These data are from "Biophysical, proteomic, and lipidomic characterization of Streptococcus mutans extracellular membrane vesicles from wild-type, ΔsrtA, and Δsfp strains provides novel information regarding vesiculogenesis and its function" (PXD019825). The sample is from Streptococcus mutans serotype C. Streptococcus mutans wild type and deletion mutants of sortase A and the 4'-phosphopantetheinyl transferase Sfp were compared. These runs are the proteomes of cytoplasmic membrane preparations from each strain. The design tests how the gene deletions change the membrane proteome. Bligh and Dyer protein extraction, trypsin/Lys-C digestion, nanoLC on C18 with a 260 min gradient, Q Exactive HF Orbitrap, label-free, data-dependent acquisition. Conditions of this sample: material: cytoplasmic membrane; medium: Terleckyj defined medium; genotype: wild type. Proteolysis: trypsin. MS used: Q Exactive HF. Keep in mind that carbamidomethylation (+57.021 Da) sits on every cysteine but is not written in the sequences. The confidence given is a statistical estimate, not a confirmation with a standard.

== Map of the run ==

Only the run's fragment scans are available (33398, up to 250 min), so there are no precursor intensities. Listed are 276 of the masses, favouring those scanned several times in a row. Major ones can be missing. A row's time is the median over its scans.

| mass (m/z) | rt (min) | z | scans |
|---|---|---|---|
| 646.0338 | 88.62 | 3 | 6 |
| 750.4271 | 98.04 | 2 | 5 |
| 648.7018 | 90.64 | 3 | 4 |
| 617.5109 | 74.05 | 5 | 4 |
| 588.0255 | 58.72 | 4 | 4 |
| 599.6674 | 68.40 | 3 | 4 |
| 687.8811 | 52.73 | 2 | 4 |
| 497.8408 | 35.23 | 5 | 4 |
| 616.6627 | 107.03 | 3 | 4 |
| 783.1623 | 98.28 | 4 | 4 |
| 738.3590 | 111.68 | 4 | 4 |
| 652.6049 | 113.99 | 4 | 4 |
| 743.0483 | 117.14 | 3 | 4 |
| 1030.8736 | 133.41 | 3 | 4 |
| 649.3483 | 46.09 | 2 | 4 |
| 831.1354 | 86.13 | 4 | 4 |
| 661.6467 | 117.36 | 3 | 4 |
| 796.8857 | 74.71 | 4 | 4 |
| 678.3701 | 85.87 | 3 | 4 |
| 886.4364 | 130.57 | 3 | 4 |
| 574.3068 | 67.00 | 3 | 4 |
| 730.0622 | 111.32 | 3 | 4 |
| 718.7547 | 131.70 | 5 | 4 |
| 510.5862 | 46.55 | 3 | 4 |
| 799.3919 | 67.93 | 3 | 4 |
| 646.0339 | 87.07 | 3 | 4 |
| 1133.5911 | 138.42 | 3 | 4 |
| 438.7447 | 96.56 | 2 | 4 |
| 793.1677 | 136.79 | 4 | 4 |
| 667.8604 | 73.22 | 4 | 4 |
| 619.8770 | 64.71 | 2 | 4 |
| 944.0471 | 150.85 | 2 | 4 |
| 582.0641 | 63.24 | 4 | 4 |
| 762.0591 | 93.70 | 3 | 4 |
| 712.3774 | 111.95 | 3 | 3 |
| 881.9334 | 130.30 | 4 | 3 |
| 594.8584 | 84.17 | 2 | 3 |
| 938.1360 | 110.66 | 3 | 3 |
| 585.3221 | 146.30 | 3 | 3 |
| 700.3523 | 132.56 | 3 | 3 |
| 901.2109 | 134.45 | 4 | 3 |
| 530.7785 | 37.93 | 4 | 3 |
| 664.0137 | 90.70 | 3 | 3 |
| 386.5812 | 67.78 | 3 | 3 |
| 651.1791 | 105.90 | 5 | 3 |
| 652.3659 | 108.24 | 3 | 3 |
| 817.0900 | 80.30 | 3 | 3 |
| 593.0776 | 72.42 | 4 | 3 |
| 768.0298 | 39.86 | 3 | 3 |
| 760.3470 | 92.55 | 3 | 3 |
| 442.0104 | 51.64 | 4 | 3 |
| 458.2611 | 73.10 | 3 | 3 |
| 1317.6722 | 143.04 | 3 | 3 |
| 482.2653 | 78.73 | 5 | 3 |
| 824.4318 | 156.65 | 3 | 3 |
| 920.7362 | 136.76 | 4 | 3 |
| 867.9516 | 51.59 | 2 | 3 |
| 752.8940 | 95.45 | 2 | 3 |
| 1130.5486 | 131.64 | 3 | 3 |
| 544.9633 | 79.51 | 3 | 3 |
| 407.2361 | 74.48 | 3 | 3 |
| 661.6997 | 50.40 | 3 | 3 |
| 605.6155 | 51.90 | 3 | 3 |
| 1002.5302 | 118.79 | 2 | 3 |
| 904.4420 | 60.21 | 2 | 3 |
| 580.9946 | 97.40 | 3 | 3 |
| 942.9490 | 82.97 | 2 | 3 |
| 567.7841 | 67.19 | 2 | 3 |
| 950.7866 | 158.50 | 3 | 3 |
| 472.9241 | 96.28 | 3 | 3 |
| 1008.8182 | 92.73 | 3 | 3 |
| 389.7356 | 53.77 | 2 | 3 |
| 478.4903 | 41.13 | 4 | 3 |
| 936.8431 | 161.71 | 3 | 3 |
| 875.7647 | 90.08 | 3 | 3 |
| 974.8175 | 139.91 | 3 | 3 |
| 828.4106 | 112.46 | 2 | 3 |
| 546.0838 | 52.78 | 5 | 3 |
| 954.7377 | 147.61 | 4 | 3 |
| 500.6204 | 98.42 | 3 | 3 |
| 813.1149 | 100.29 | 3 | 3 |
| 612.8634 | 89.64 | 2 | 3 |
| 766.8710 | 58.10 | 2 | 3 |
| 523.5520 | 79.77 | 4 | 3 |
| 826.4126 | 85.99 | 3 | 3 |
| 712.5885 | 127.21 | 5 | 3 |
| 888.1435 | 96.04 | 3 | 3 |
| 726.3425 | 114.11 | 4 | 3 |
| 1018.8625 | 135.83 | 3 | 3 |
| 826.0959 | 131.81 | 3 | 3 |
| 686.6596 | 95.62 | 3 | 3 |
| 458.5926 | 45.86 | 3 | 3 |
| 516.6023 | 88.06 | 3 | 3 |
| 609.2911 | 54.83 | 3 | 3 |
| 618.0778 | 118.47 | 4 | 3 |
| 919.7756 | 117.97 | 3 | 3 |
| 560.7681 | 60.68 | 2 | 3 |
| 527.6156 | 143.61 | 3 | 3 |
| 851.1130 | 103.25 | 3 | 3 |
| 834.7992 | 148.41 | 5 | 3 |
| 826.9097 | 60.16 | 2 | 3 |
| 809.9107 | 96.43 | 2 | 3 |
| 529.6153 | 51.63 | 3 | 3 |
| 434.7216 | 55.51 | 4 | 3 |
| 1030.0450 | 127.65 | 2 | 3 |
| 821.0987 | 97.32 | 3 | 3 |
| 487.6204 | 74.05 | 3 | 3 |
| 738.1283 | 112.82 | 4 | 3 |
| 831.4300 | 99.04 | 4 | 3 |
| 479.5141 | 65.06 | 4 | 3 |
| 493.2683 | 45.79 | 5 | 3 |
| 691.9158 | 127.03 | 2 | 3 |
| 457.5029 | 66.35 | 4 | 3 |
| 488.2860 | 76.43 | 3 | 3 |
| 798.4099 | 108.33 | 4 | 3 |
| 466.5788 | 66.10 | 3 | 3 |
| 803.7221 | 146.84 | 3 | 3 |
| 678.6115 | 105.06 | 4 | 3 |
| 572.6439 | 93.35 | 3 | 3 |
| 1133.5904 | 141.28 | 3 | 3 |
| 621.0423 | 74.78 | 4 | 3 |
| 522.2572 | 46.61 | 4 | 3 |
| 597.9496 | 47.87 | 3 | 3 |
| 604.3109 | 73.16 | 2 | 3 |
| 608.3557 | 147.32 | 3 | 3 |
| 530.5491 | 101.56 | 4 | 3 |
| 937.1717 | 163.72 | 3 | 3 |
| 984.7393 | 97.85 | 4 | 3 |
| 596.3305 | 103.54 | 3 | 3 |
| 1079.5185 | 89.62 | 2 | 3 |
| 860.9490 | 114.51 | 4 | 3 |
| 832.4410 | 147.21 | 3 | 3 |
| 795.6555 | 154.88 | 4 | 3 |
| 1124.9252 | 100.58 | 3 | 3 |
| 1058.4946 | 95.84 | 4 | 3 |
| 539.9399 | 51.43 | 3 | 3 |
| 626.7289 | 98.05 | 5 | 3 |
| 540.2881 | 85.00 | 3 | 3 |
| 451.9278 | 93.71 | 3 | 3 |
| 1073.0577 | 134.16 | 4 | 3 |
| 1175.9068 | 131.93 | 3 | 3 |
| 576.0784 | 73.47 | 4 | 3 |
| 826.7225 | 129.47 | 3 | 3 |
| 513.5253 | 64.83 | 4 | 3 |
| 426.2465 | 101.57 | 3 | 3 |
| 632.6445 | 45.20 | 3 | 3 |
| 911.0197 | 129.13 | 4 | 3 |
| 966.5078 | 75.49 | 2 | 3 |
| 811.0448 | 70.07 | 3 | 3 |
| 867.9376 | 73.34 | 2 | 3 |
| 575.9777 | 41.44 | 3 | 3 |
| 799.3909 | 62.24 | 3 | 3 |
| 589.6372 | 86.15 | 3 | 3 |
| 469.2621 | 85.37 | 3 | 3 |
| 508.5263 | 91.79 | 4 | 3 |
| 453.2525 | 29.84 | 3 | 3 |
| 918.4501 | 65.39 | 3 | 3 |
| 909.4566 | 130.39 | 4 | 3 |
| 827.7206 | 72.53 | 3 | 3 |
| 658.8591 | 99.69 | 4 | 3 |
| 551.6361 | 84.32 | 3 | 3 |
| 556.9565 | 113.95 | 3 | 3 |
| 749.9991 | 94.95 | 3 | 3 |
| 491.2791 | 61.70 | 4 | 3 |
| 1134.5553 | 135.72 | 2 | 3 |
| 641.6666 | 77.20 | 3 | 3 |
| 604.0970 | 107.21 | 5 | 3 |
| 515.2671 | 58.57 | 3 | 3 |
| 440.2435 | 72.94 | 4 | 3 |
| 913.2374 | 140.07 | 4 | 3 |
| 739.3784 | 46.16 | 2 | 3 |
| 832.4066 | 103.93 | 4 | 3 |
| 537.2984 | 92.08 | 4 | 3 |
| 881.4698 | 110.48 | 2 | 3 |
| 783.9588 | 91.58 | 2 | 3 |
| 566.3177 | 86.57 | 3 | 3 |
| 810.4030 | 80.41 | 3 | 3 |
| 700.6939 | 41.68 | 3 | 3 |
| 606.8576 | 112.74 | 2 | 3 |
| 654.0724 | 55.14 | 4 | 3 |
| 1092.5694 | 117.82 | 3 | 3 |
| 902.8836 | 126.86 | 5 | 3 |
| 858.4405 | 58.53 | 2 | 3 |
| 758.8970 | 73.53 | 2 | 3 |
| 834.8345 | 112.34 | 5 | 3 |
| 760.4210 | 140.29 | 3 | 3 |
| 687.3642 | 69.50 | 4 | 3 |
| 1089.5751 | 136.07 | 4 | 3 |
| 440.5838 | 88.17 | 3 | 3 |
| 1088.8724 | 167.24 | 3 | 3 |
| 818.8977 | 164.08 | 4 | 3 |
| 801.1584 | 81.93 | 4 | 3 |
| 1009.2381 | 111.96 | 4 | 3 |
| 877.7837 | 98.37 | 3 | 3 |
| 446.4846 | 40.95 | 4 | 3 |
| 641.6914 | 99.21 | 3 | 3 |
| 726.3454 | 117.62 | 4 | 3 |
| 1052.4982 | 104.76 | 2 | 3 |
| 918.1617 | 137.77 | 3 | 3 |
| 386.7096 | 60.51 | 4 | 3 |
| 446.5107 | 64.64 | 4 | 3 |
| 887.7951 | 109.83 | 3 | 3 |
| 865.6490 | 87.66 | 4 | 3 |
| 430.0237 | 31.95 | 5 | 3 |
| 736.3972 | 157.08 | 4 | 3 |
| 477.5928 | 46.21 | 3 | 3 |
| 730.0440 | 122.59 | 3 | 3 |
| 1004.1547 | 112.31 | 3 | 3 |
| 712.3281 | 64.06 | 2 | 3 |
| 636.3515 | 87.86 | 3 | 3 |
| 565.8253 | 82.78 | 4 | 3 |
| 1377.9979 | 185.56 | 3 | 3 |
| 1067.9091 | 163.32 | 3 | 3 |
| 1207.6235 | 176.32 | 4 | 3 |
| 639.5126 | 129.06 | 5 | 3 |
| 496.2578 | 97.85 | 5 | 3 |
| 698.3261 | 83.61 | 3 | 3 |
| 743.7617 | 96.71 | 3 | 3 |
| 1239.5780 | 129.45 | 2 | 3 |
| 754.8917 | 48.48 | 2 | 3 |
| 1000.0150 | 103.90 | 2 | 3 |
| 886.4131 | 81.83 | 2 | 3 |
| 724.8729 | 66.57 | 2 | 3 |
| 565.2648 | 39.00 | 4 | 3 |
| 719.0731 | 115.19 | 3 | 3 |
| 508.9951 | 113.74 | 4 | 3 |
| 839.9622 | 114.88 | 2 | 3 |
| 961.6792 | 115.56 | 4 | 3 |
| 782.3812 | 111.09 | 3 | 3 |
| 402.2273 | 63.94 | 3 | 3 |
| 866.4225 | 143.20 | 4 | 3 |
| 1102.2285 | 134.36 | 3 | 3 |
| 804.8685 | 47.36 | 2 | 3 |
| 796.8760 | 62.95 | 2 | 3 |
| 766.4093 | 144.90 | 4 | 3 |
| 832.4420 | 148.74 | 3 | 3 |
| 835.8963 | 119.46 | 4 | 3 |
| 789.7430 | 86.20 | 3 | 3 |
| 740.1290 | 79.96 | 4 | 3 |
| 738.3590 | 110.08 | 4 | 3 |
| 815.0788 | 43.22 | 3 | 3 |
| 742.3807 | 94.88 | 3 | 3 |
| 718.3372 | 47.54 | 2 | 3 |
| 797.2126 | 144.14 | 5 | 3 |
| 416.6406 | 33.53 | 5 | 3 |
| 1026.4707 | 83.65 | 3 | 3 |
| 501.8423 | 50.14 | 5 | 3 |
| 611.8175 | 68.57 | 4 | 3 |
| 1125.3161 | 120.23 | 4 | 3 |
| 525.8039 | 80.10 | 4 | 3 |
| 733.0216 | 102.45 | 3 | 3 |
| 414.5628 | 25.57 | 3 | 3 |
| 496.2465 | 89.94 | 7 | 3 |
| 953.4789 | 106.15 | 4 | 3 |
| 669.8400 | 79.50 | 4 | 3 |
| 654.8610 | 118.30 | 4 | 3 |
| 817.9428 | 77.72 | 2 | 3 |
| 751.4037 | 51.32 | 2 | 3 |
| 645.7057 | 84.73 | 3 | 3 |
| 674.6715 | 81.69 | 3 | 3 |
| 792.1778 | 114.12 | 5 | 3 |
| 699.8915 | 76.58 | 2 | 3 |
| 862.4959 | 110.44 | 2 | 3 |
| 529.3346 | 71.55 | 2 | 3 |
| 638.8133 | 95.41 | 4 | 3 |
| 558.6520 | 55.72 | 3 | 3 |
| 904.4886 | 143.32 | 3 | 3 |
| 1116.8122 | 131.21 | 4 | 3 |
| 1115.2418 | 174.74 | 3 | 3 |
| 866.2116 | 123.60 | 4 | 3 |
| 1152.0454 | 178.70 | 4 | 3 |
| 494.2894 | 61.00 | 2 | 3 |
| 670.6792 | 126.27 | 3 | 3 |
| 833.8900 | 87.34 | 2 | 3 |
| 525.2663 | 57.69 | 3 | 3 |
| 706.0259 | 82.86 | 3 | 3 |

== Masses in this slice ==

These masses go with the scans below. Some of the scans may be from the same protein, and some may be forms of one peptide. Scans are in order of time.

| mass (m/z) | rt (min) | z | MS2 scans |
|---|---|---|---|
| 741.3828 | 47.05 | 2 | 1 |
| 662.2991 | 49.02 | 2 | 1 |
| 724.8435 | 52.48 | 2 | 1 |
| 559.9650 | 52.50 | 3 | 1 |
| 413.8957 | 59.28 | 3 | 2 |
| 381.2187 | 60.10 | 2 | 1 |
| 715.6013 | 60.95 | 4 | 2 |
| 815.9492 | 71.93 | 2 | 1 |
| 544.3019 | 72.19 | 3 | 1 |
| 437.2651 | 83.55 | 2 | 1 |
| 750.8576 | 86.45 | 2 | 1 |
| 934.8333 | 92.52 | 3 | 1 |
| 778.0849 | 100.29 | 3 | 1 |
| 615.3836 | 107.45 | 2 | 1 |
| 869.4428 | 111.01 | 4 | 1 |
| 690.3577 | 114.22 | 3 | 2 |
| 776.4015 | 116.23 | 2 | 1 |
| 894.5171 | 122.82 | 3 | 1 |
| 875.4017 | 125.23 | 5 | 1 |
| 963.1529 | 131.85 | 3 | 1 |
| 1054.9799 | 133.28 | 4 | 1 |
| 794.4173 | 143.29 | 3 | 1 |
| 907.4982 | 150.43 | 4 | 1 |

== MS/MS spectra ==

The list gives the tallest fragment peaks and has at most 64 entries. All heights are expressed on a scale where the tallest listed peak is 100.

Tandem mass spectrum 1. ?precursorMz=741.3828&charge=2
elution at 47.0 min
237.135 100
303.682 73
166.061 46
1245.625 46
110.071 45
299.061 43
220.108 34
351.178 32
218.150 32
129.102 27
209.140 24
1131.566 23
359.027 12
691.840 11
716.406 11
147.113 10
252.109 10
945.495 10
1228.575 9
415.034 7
Matched peaks:
110.071  Imm-H
129.102  y1-H2O
147.113  y1
209.140  a2
218.150  y2
237.135  b2
252.109  int HN
351.178  b3
691.840  y12++
945.495  y9
1131.566  y10
1245.625  y11
Peptide call: VHNWNDLTNAVAK (very likely, 90%)
From: Eep protein-like protein (SMU_1784c, Q8DSJ8)

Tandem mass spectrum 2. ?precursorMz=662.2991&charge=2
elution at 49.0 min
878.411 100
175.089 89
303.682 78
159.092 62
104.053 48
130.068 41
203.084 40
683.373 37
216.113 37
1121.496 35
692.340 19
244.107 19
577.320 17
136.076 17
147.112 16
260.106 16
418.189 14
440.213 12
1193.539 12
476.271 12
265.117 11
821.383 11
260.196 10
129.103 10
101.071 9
Matched peaks:
104.053  Imm-M
129.103  y1-H2O
147.112  y1
159.092  Imm-W
175.089  a2
203.084  b2
216.113  int GW-CO
244.107  int GW
260.106  b3
260.196  y2
476.271  y4
577.320  y5
692.340  y6
821.383  y7
878.411  y8
1121.496  y10
Peptide call: MAGWGEDTSEIK (near certain, 99%)
From: Eep protein-like protein (SMU_1784c, Q8DSJ8)

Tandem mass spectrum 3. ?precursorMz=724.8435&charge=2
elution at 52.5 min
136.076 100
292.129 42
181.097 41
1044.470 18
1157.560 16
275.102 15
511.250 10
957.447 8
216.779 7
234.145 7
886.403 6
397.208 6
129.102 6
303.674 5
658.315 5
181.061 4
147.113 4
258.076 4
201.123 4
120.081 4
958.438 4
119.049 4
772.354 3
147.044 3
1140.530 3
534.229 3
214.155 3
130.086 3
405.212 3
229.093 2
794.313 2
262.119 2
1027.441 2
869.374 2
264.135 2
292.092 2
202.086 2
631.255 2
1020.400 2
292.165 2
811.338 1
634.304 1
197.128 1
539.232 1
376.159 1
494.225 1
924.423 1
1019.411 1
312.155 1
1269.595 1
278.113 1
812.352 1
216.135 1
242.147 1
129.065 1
Matched peaks:
120.081  Imm-F
129.102  y1-H2O
130.086  y1-NH3
136.076  Imm-Y
147.113  y1
201.123  int LS
216.135  y2-H2O
229.093  int NN
234.145  y2
262.119  int NF
264.135  a2
275.102  b2-NH3
278.113  int NY
292.129  b2
376.159  int NNF
397.208  y3
405.212  b3
494.225  y4-NH3
511.250  y4
634.304  y11-H2O++
658.315  y5
772.354  y6
869.374  y7-NH3
886.403  y7
957.447  y8
1027.441  y9-NH3
1044.470  y9
1140.530  y10-NH3
1157.560  y10
Peptide call: YQLSANNFNYSK (near certain, 99%)
From: Transporter substrate-binding domain-containing protein (IGS65_005615, A0AAX1JZT6)

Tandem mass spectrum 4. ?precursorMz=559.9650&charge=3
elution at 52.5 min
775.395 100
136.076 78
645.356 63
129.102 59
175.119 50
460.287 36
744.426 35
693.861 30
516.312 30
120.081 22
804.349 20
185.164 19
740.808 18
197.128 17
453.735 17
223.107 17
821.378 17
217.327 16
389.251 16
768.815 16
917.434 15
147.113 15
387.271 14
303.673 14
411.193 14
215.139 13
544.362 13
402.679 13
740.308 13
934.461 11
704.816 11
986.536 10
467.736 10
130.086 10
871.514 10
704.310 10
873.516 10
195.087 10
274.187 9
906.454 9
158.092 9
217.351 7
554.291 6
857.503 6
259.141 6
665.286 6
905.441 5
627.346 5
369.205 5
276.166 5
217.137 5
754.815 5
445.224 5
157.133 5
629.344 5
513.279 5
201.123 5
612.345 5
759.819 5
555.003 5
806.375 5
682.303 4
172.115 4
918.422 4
Matched peaks:
136.076  Imm-Y
158.092  y1-NH3
175.119  y1
274.187  y2
387.271  y3
402.679  b6-NH3++
411.193  b6++
467.736  b7++
516.312  y4
554.291  p-NH3+++
627.346  y5-H2O
629.344  y10++
645.356  y5
693.861  y11++
744.426  y6
775.395  y12++
804.349  b6-NH3
821.378  b6
857.503  y7
917.434  b7-NH3
934.461  b7
986.536  y8
Peptide call: KYERDEIVEELVR (near certain, 99%)
From: UPF0297 protein SMU_2079c (SMU_2079c, Q8DRX7)

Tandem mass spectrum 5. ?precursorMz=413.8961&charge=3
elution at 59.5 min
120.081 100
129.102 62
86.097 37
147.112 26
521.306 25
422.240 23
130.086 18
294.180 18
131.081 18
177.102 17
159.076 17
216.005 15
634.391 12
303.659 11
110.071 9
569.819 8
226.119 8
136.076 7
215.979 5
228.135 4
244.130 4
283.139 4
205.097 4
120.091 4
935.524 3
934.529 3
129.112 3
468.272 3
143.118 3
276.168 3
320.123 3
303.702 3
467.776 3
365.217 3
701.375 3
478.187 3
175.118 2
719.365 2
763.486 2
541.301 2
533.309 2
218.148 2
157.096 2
Matched peaks:
86.097  Imm-L/I
120.081  Imm-F
129.102  y1-H2O
130.086  y1-NH3
131.081  a2
147.112  y1
157.096  int VG
159.076  b2
177.102  int GF-CO
205.097  int GF
228.135  int VGA
244.130  int DK
276.168  y2-H2O
294.180  y2
320.123  int FGD
365.217  y3
422.240  y4
467.776  y9++
478.187  b5
521.306  y5
541.301  y10++
569.819  y11++
634.391  y6
701.375  b7-H2O
719.365  b7
934.529  y9
935.524  y9 iso1
Peptide call: TGFGDKIVGAFK (near certain, 99%)
From: Eep protein-like protein (SMU_1784c, Q8DSJ8)

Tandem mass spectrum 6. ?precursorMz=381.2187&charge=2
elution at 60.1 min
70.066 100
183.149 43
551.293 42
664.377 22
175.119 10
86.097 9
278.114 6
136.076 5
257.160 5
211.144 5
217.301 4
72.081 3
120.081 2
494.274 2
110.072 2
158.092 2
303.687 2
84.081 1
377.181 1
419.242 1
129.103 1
Matched peaks:
70.066  Imm-P
72.081  Imm-V
86.097  Imm-L/I
136.076  Imm-Y
158.092  y1-NH3
175.119  y1
183.149  a2
211.144  b2
257.160  y2-NH3
278.114  int GGY
377.181  int GGYV
419.242  y3-H2O
494.274  y4
551.293  y5
664.377  y6
Peptide call: PLGGYVR (near certain, 98%)
From: Eep protein-like protein (SMU_1784c, Q8DSJ8)

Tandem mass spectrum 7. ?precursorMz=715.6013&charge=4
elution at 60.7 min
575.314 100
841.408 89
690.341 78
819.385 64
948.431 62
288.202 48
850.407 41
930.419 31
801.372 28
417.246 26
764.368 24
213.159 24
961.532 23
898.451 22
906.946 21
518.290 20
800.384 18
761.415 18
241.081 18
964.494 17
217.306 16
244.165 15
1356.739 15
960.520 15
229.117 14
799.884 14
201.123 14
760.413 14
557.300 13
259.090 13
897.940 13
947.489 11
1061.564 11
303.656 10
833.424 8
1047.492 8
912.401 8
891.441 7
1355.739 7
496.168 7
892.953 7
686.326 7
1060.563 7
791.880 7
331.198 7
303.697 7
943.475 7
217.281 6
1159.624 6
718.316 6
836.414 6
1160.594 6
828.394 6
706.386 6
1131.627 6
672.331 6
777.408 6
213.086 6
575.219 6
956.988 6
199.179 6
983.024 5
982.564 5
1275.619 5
Matched peaks:
201.123  int VE-CO
213.159  b2
229.117  int VE
241.081  int EE-H2O
259.090  int EE
288.202  y2
331.198  int TKT
417.246  y3
518.290  y4
557.300  y5-H2O
575.314  y5
672.331  y6-H2O
690.341  y6
764.368  b13++
799.884  b14++
800.384  b14++ iso1
801.372  y7-H2O
819.385  y7
841.408  b15-H2O++
850.407  b15++
897.940  b16-H2O++
898.451  b16-NH3++
906.946  b16++
930.419  y8-H2O
948.431  y8
964.494  b8
1047.492  y9
1061.564  b9
1160.594  y10
Peptide call: VLEETKTYPVDHDATIVEEDGTEIR (near certain, 99%)
From: Eep protein-like protein (SMU_1784c, Q8DSJ8)

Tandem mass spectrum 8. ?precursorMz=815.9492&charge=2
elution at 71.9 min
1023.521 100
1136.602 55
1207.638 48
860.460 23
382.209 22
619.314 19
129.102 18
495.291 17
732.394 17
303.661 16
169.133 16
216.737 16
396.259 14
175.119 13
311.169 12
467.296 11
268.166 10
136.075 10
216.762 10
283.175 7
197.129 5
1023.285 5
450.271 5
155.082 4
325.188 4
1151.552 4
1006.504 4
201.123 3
Matched peaks:
136.075  Imm-Y
155.082  int GP
169.133  int PV-CO
175.119  y1
197.129  int PV
201.123  int LS
268.166  int PVA
311.169  int GGPV
325.188  b4
467.296  a6
495.291  b6
619.314  y6
732.394  y7
860.460  y8
1006.504  y9-NH3
1023.521  y9
1136.602  y10
1207.638  y11
Peptide call: LGGPVAIYQLSNTAAR (near certain, 99%)
From: Eep protein-like protein (SMU_1784c, Q8DSJ8)

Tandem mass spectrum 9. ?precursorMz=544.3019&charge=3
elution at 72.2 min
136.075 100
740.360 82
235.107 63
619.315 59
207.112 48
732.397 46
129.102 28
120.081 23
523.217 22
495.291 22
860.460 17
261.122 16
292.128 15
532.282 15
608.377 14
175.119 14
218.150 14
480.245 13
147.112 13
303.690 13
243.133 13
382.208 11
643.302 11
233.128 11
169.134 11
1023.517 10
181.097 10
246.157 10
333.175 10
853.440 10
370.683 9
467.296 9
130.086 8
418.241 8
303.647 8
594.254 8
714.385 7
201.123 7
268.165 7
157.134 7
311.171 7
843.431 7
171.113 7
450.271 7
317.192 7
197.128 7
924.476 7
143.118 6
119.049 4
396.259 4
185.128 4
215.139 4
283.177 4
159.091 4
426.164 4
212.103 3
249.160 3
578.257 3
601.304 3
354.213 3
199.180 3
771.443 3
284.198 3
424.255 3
The same neutral mass as scan 8, at another charge and at about the same time. Shared peaks include that scan's b6, y1, y6, y7, y8 and y9.
Matched peaks:
136.075  Imm-Y
143.118  a2
171.113  b2
175.119  y1
212.103  int GGP
246.157  y2
268.165  int PVA
284.198  int VAI
311.171  int GGPV
317.192  y3
396.259  a5
418.241  y4
424.255  b5
467.296  a6
495.291  b6
532.282  y5
601.304  y6-H2O
608.377  b7
619.315  y6
714.385  y7-H2O
732.397  y7
771.443  b8
843.431  y8-NH3
860.460  y8
1023.517  y9
Peptide call: LGGPVAIYQLSNTAAR (near certain, 99%)
From: Eep protein-like protein (SMU_1784c, Q8DSJ8)

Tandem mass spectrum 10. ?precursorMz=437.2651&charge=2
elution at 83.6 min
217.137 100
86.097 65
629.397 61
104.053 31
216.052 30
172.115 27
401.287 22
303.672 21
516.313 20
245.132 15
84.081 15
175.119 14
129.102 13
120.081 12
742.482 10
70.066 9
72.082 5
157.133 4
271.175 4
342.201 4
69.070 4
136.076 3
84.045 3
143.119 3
Matched peaks:
86.097  Imm-L/I
104.053  Imm-M
175.119  y1
217.137  a2
245.132  b2
271.175  y2-NH3
342.201  int ILD
401.287  y3
516.313  y4
629.397  y5
742.482  y6
Peptide call: MILDILR (near certain, 99%)
From: Knr4/Smi1-like domain-containing protein (SMU_685, Q8DV31)

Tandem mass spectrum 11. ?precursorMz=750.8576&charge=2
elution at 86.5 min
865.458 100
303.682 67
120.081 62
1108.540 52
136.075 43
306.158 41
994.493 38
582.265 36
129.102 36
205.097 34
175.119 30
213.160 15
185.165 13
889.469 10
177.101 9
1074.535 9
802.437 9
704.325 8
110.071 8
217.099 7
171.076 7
Matched peaks:
120.081  Imm-F
175.119  y1
177.101  a2
205.097  b2
306.158  y2
582.265  y4
865.458  y7
994.493  y8
1108.540  y9
Peptide call: FGSTNEIGIFEMR (near certain, 99%)
From: DNA repair protein RadA (radA, A0AAX1K1T7)

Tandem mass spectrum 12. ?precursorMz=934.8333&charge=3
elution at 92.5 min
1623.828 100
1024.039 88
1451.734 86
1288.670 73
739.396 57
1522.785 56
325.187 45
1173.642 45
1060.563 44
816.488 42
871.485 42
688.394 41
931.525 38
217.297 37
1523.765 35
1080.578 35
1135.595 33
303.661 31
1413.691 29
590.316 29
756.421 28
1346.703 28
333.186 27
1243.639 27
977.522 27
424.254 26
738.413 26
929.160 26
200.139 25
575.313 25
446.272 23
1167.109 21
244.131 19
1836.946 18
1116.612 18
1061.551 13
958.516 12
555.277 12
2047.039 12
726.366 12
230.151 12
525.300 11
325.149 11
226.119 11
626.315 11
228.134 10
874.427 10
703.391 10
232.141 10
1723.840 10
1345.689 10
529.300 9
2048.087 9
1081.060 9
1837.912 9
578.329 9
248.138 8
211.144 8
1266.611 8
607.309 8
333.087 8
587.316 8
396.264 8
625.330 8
Matched peaks:
200.139  a2
211.144  int LP
228.134  b2
230.151  int KT
232.141  y2
244.131  int DK
325.149  b3-H2O
325.187  int PIN
333.186  y3
424.254  int PINV
446.272  y4
525.300  int PINVT
555.277  b5-NH3
575.313  y5
578.329  y10-H2O++
587.316  y10++
625.330  b6-H2O
626.315  b6-NH3
688.394  y6
726.366  y12++
738.413  b7-H2O
739.396  b7-NH3
756.421  b7
816.488  y7
929.160  p-NH3+++
931.525  y8
1024.039  y18++
1060.563  y9
1080.578  y19++
1173.642  y10
1288.670  y11
1451.734  y12
1522.785  y13
1623.828  y14
1836.946  y16
2047.039  y18
Peptide call: QVDKTALPINVTAYDLEDKLEITGR (near certain, 99%)
From: Eep protein-like protein (SMU_1784c, Q8DSJ8)

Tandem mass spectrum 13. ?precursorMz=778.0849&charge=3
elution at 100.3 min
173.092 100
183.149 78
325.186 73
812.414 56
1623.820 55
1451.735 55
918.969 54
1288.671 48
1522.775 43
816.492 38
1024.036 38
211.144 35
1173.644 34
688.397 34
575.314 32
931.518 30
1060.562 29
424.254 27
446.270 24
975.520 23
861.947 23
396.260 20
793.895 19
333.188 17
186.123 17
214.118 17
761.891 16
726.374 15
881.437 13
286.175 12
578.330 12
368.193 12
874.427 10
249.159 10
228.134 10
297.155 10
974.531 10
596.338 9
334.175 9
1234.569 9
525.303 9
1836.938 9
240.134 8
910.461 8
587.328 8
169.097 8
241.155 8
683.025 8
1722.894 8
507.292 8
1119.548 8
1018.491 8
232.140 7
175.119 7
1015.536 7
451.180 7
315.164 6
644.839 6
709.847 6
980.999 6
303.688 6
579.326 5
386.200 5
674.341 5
Against scan 12, this peptide measures about 470.25 Da lighter. Shared peaks include scan 12's y10++, y11, y12, y12++, y13, y14, y16 and y18++. Moved by the same mass: that scan's b7 to 286.175 (b3 here).
Matched peaks:
173.092  b2
175.119  y1
183.149  int LP-CO
186.123  int NV-CO
211.144  int LP
214.118  int NV
228.134  int IN
232.140  y2
286.175  b3
297.155  int NVT-H2O
315.164  int NVT
325.186  int PIN
333.188  y3
386.200  int NVTA
424.254  int PINV
446.270  y4
451.180  int TAYD
525.303  int PINVT
575.314  y5
587.328  y10++
596.338  int PINVTA
644.839  y11++
683.025  y18+++
688.397  y6
726.374  y12++
761.891  y13++
812.414  y14++
816.492  y7
861.947  y15++
910.461  y16-NH3++
918.969  y16++
931.518  y8
1024.036  y18++
1060.562  y9
1173.644  y10
1288.671  y11
1451.735  y12
1522.775  y13
1623.820  y14
1722.894  y15
1836.938  y16
Peptide call: TALPINVTAYDLEDKLEITGR (near certain, 99%)
From: Eep protein-like protein (SMU_1784c, Q8DSJ8)

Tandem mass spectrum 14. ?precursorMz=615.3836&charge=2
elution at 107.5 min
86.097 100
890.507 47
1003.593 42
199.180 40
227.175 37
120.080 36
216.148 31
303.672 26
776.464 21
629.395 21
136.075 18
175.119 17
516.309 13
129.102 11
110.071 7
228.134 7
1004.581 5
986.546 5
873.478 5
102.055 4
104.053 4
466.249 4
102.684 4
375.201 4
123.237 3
Matched peaks:
86.097  Imm-L/I
102.055  Imm-E
120.080  Imm-F
175.119  y1
199.180  a2
227.175  b2
228.134  int IN
375.201  int INF
516.309  y4
629.395  y5
776.464  y6
873.478  y7-NH3
890.507  y7
1003.593  y8
Peptide call: ILINFIEVIR (near certain, 99%)
From: Eep protein-like protein (SMU_1784c, Q8DSJ8)

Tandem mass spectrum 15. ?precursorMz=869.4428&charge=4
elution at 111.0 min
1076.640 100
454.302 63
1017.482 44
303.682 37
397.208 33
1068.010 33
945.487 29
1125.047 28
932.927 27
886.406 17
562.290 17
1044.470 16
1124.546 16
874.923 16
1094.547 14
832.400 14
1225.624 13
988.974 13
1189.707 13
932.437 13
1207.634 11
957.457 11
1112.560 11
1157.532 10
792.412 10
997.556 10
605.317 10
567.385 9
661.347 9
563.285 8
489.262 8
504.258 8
Matched peaks:
397.208  y3
504.258  b9-H2O++
661.347  b12-NH3++
874.923  y15++
886.406  y7
932.437  y16++
957.457  y8
988.974  y17++
1017.482  y18++
1044.470  y9
1068.010  y19++
1094.547  b20++
1112.560  b10
1124.546  y20++
1125.047  y20++ iso1
1207.634  b11-H2O
1225.624  b11
Peptide call: VKFETVSFSSILTGIDSGRYQLSANNFNYSK picked at isotope +2 (very likely, 90%)
From: Transporter substrate-binding domain-containing protein (IGS65_005615, A0AAX1JZT6)

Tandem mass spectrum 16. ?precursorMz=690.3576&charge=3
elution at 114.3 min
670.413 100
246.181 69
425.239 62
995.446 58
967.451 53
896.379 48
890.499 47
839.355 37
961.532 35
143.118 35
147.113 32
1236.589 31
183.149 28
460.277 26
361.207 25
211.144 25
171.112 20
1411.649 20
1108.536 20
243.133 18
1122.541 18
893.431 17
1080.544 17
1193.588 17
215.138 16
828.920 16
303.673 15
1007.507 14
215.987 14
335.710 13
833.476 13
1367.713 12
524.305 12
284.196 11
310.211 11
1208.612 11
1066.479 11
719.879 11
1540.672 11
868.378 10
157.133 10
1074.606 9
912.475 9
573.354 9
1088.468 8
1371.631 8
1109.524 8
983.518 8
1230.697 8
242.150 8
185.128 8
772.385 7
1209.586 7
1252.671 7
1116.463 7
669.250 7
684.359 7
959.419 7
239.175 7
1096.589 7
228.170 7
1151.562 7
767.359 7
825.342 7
Matched peaks:
143.118  a2
171.112  b2
684.359  p-H2O+++
828.920  y14++
961.532  b9
1108.536  y9
1209.586  y10
Peptide call: AVKNRFGSTNEIGIFEMR (toss-up, 40%) / another sequence or form (toss-up, 60%)
From: DNA repair protein RadA (radA, A0AAX1K1T7), if the peptide is right

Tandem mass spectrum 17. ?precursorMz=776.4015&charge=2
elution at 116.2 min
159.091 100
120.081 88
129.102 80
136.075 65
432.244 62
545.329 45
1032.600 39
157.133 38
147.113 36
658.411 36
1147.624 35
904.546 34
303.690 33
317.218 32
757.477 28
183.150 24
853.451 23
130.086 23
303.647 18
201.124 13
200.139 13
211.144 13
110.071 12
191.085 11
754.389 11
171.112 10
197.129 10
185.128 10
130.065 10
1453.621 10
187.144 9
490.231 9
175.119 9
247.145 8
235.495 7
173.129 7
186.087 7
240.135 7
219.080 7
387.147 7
Matched peaks:
120.081  Imm-F
129.102  y1-H2O
130.086  y1-NH3
147.113  y1
159.091  Imm-W
171.112  int GL
191.085  a2
219.080  b2
247.145  int FV
317.218  y3
387.147  b3-H2O
432.244  y4
545.329  y5
658.411  y6
757.477  y7
904.546  y8
1032.600  y10
1147.624  y11
Peptide call: MSWDGAFVILN(+0.98)GLK (near certain, 99%)
From: Eep protein-like protein (SMU_1784c, Q8DSJ8)

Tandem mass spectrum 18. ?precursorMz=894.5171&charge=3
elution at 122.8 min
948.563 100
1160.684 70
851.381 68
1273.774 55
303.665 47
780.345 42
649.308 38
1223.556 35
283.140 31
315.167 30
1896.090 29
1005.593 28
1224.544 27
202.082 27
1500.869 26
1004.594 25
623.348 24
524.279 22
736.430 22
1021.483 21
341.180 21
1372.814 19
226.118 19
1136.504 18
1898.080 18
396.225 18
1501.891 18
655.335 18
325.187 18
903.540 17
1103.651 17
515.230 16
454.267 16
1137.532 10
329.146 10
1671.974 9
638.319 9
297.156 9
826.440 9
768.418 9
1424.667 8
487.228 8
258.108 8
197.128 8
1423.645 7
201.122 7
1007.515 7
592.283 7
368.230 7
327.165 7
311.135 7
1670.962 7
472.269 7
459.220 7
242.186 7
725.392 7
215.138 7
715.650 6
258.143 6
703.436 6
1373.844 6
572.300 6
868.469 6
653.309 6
Matched peaks:
202.082  b2
258.143  int LSG
283.140  int PQG
297.156  b3-H2O
315.167  b3
396.225  int IPQG
459.220  b5
524.279  int PQGIQ
572.300  b6
623.348  int PQGIQV
655.335  b7-H2O
703.436  y6
768.418  b8-H2O
903.540  y8
948.563  y18++
1004.594  y9
1005.593  y9 iso1
1103.651  y10
1160.684  y11
1273.774  y12
1372.814  y13
1896.090  y18
Peptide call: NSLSGLTIPQGIQVIGVTTVSEVLKK (very likely, 90%)
From: DNA repair protein RadA (radA, A0AAX1K1T7)
Likely also present: EAGAWPVQFGTITVSDGIAMGTQGMR, 3+, precursor 894.10. Ions: b3 258.108, b4 329.146, y5 592.283, y6 649.308, y7 780.345, y8 851.381, y10 1021.483

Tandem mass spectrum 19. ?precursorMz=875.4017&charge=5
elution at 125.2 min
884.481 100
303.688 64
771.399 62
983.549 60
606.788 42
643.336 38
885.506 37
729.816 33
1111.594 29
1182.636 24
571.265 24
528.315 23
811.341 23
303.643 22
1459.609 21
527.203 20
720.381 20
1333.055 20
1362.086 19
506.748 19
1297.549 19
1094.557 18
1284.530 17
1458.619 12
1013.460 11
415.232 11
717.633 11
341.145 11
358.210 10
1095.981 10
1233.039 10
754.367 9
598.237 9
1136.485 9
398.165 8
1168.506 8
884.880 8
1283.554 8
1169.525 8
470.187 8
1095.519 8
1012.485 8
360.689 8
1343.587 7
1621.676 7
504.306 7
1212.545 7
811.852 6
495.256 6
Matched peaks:
341.145  int PEN
358.210  y3
360.689  b6++
398.165  int GPEN
415.232  y4
470.187  int PENE
504.306  b4
506.748  b8++
528.315  y5
571.265  b9++
606.788  b10++
643.336  y6
720.381  b6
729.816  b12++
754.367  y7-NH3
771.399  y7
811.341  b13++
884.481  y8
884.880  b14++
983.549  y9
1012.485  b8
1013.460  b16++
1111.594  y10
1168.506  b18++
1182.636  y11
1212.545  b10
1233.039  b19++
1297.549  b20++
1333.055  b21++
1343.587  b11
1458.619  b12
1621.676  b13
Peptide call: RLPHTDYEEAMDYFKEYFEEAGPENEAQVIQDLGNPK (near certain, 99%)
From: DUF1700 domain-containing protein (IGS65_000255, A0AAX1K2G3)

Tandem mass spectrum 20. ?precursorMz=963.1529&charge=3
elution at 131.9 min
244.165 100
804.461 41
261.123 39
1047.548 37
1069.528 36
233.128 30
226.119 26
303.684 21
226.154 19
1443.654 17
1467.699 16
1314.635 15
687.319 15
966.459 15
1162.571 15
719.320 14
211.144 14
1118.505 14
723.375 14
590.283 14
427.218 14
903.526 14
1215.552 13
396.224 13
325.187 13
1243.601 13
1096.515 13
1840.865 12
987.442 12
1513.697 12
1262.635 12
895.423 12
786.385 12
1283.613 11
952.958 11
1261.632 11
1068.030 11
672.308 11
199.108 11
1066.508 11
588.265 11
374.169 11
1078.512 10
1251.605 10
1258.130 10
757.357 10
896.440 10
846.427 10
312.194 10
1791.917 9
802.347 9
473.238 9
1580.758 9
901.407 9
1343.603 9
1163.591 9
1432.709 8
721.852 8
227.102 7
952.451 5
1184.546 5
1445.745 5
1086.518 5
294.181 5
Matched peaks: -
Peptide call: no confident match

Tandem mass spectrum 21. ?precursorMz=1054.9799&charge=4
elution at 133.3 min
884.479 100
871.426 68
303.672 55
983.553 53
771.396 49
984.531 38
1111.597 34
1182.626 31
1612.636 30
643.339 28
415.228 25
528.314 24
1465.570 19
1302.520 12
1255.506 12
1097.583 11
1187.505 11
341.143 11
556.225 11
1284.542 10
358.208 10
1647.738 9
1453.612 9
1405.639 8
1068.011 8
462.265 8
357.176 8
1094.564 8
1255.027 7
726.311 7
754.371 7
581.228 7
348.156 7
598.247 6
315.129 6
Compared with scan 19, the neutral mass is about 156.08 Da lighter. The peaks in common include scan 19's y4, y5, y6, y7, y8, y9, y10 and y11. Moved by the same mass, divided by the ion's charge: that scan's b11 to 1187.505 (b10 here), b12 to 1302.520 (b11 here), b13 to 1465.570 (b12 here), b21++ to 1255.027 (b20++ here).
Matched peaks:
315.129  int NEA
341.143  int PEN
357.176  int IQD
358.208  y3
415.228  y4
528.314  y5
643.339  y6
754.371  y7-NH3
771.396  y7
884.479  y8
983.553  y9
1094.564  y10-NH3
1111.597  y10
1182.626  y11
1187.505  b10
1255.027  b20++
1284.542  b11-H2O
1302.520  b11
1453.612  b24++
1465.570  b12
1612.636  b13
Peptide call: LPHTDYEEAMDYFKEYFEEAGPENEAQVIQDLGNPK (very likely, 90%)
From: DUF1700 domain-containing protein (IGS65_000255, A0AAX1K2G3)

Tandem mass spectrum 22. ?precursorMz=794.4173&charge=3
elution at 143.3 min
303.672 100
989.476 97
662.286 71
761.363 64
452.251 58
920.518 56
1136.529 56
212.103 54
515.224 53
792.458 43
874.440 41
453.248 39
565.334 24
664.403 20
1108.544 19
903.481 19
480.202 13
Matched peaks:
212.103  int PN
452.251  y4
453.248  int PNIQ
515.224  b4
565.334  y5
662.286  b5
664.403  y6
761.363  b6
792.458  y7
874.440  b7
903.481  y8-NH3
920.518  y8
989.476  b8
1108.544  b19-H2O++
1136.529  b9
Peptide call: DYVHFVLDFPNIQQVISFAK picked at isotope +1 (near certain, 98%)
From: Adapter protein MecA (mecA, A0AAX1K0W7)

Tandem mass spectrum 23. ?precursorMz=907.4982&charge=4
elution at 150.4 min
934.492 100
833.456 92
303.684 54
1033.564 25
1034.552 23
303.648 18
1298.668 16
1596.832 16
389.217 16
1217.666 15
Matched peaks:
389.217  y4
833.456  y8
934.492  y9
1033.564  y10
1217.666  y12
Peptide call: LDGATGSAIVVTMEGTRPILAEVQALVTPTVFGNAK (toss-up, 60%) / another sequence or form (toss-up, 40%)
From: DNA repair protein RadA (radA, A0AAX1K1T7), if the peptide is right

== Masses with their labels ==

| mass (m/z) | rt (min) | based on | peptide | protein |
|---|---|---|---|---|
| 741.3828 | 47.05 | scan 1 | VHNWNDLTNAVAK | Eep protein-like protein (Q8DSJ8) |
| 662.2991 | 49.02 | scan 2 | MAGWGEDTSEIK | Eep protein-like protein (Q8DSJ8) |
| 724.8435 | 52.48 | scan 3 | YQLSANNFNYSK | Transporter substrate-binding domain-containing protein (A0AAX1JZT6) |
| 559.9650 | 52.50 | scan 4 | KYERDEIVEELVR | SMU_2079c |
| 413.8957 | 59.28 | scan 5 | TGFGDKIVGAFK | Eep protein-like protein (Q8DSJ8) |
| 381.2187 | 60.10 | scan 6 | PLGGYVR | Eep protein-like protein (Q8DSJ8) |
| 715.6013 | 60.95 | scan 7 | VLEETKTYPVDHDATIVEEDGTEIR | Eep protein-like protein (Q8DSJ8) |
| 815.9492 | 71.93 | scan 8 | LGGPVAIYQLSNTAAR | Eep protein-like protein (Q8DSJ8) |
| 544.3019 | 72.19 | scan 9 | LGGPVAIYQLSNTAAR | Eep protein-like protein (Q8DSJ8) |
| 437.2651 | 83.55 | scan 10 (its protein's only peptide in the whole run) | MILDILR | Knr4/Smi1-like domain-containing protein (Q8DV31) (rests on one peptide) |
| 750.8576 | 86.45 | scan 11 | FGSTNEIGIFEMR | radA |
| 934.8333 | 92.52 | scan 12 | QVDKTALPINVTAYDLEDKLEITGR | Eep protein-like protein (Q8DSJ8) |
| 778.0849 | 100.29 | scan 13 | TALPINVTAYDLEDKLEITGR | Eep protein-like protein (Q8DSJ8) |
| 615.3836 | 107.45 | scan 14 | ILINFIEVIR | Eep protein-like protein (Q8DSJ8) |
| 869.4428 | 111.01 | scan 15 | VKFETVSFSSILTGIDSGRYQLSANNFNYSK picked at isotope +2 | Transporter substrate-binding domain-containing protein (A0AAX1JZT6) |
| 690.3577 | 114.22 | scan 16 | AVKNRFGSTNEIGIFEMR (only a guess) | radA, if the peptide is right |
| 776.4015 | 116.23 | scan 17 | MSWDGAFVILN(+0.98)GLK | Eep protein-like protein (Q8DSJ8) |
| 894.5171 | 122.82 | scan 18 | NSLSGLTIPQGIQVIGVTTVSEVLKK | radA |
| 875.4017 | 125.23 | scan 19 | RLPHTDYEEAMDYFKEYFEEAGPENEAQVIQDLGNPK | DUF1700 domain-containing protein (A0AAX1K2G3) |
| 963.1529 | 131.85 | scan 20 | not assigned | - |
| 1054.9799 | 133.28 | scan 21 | LPHTDYEEAMDYFKEYFEEAGPENEAQVIQDLGNPK | DUF1700 domain-containing protein (A0AAX1K2G3) |
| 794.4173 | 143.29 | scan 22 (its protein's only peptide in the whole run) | DYVHFVLDFPNIQQVISFAK picked at isotope +1 | mecA (rests on one peptide) |
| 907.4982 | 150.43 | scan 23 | LDGATGSAIVVTMEGTRPILAEVQALVTPTVFGNAK (uncertain) | radA, if the peptide is right |

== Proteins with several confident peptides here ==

- Scans 1, 2, 5, 6, 7, 8, 9, 12, 13, 14 and 17: 10 peptides of Eep protein-like protein (SMU_1784c, Q8DSJ8). These scans cover residues 61-79, 103-152, 232-244, 289-314, 325-340 and 373-382 of its 419 residues.
- Scans 3 and 15: 2 peptides of Transporter substrate-binding domain-containing protein (IGS65_005615, A0AAX1JZT6). These scans cover residues 72-102 of its 273 residues.
- Scans 11 and 18: 2 peptides of DNA repair protein RadA (radA, A0AAX1K1T7). These scans cover residues 267-279 and 438-463 of its 466 residues. Scans 16 and 23 may belong here too.
- Scans 19 and 21: 2 peptides of DUF1700 domain-containing protein (IGS65_000255, A0AAX1K2G3). These scans cover residues 16-52 of its 198 residues.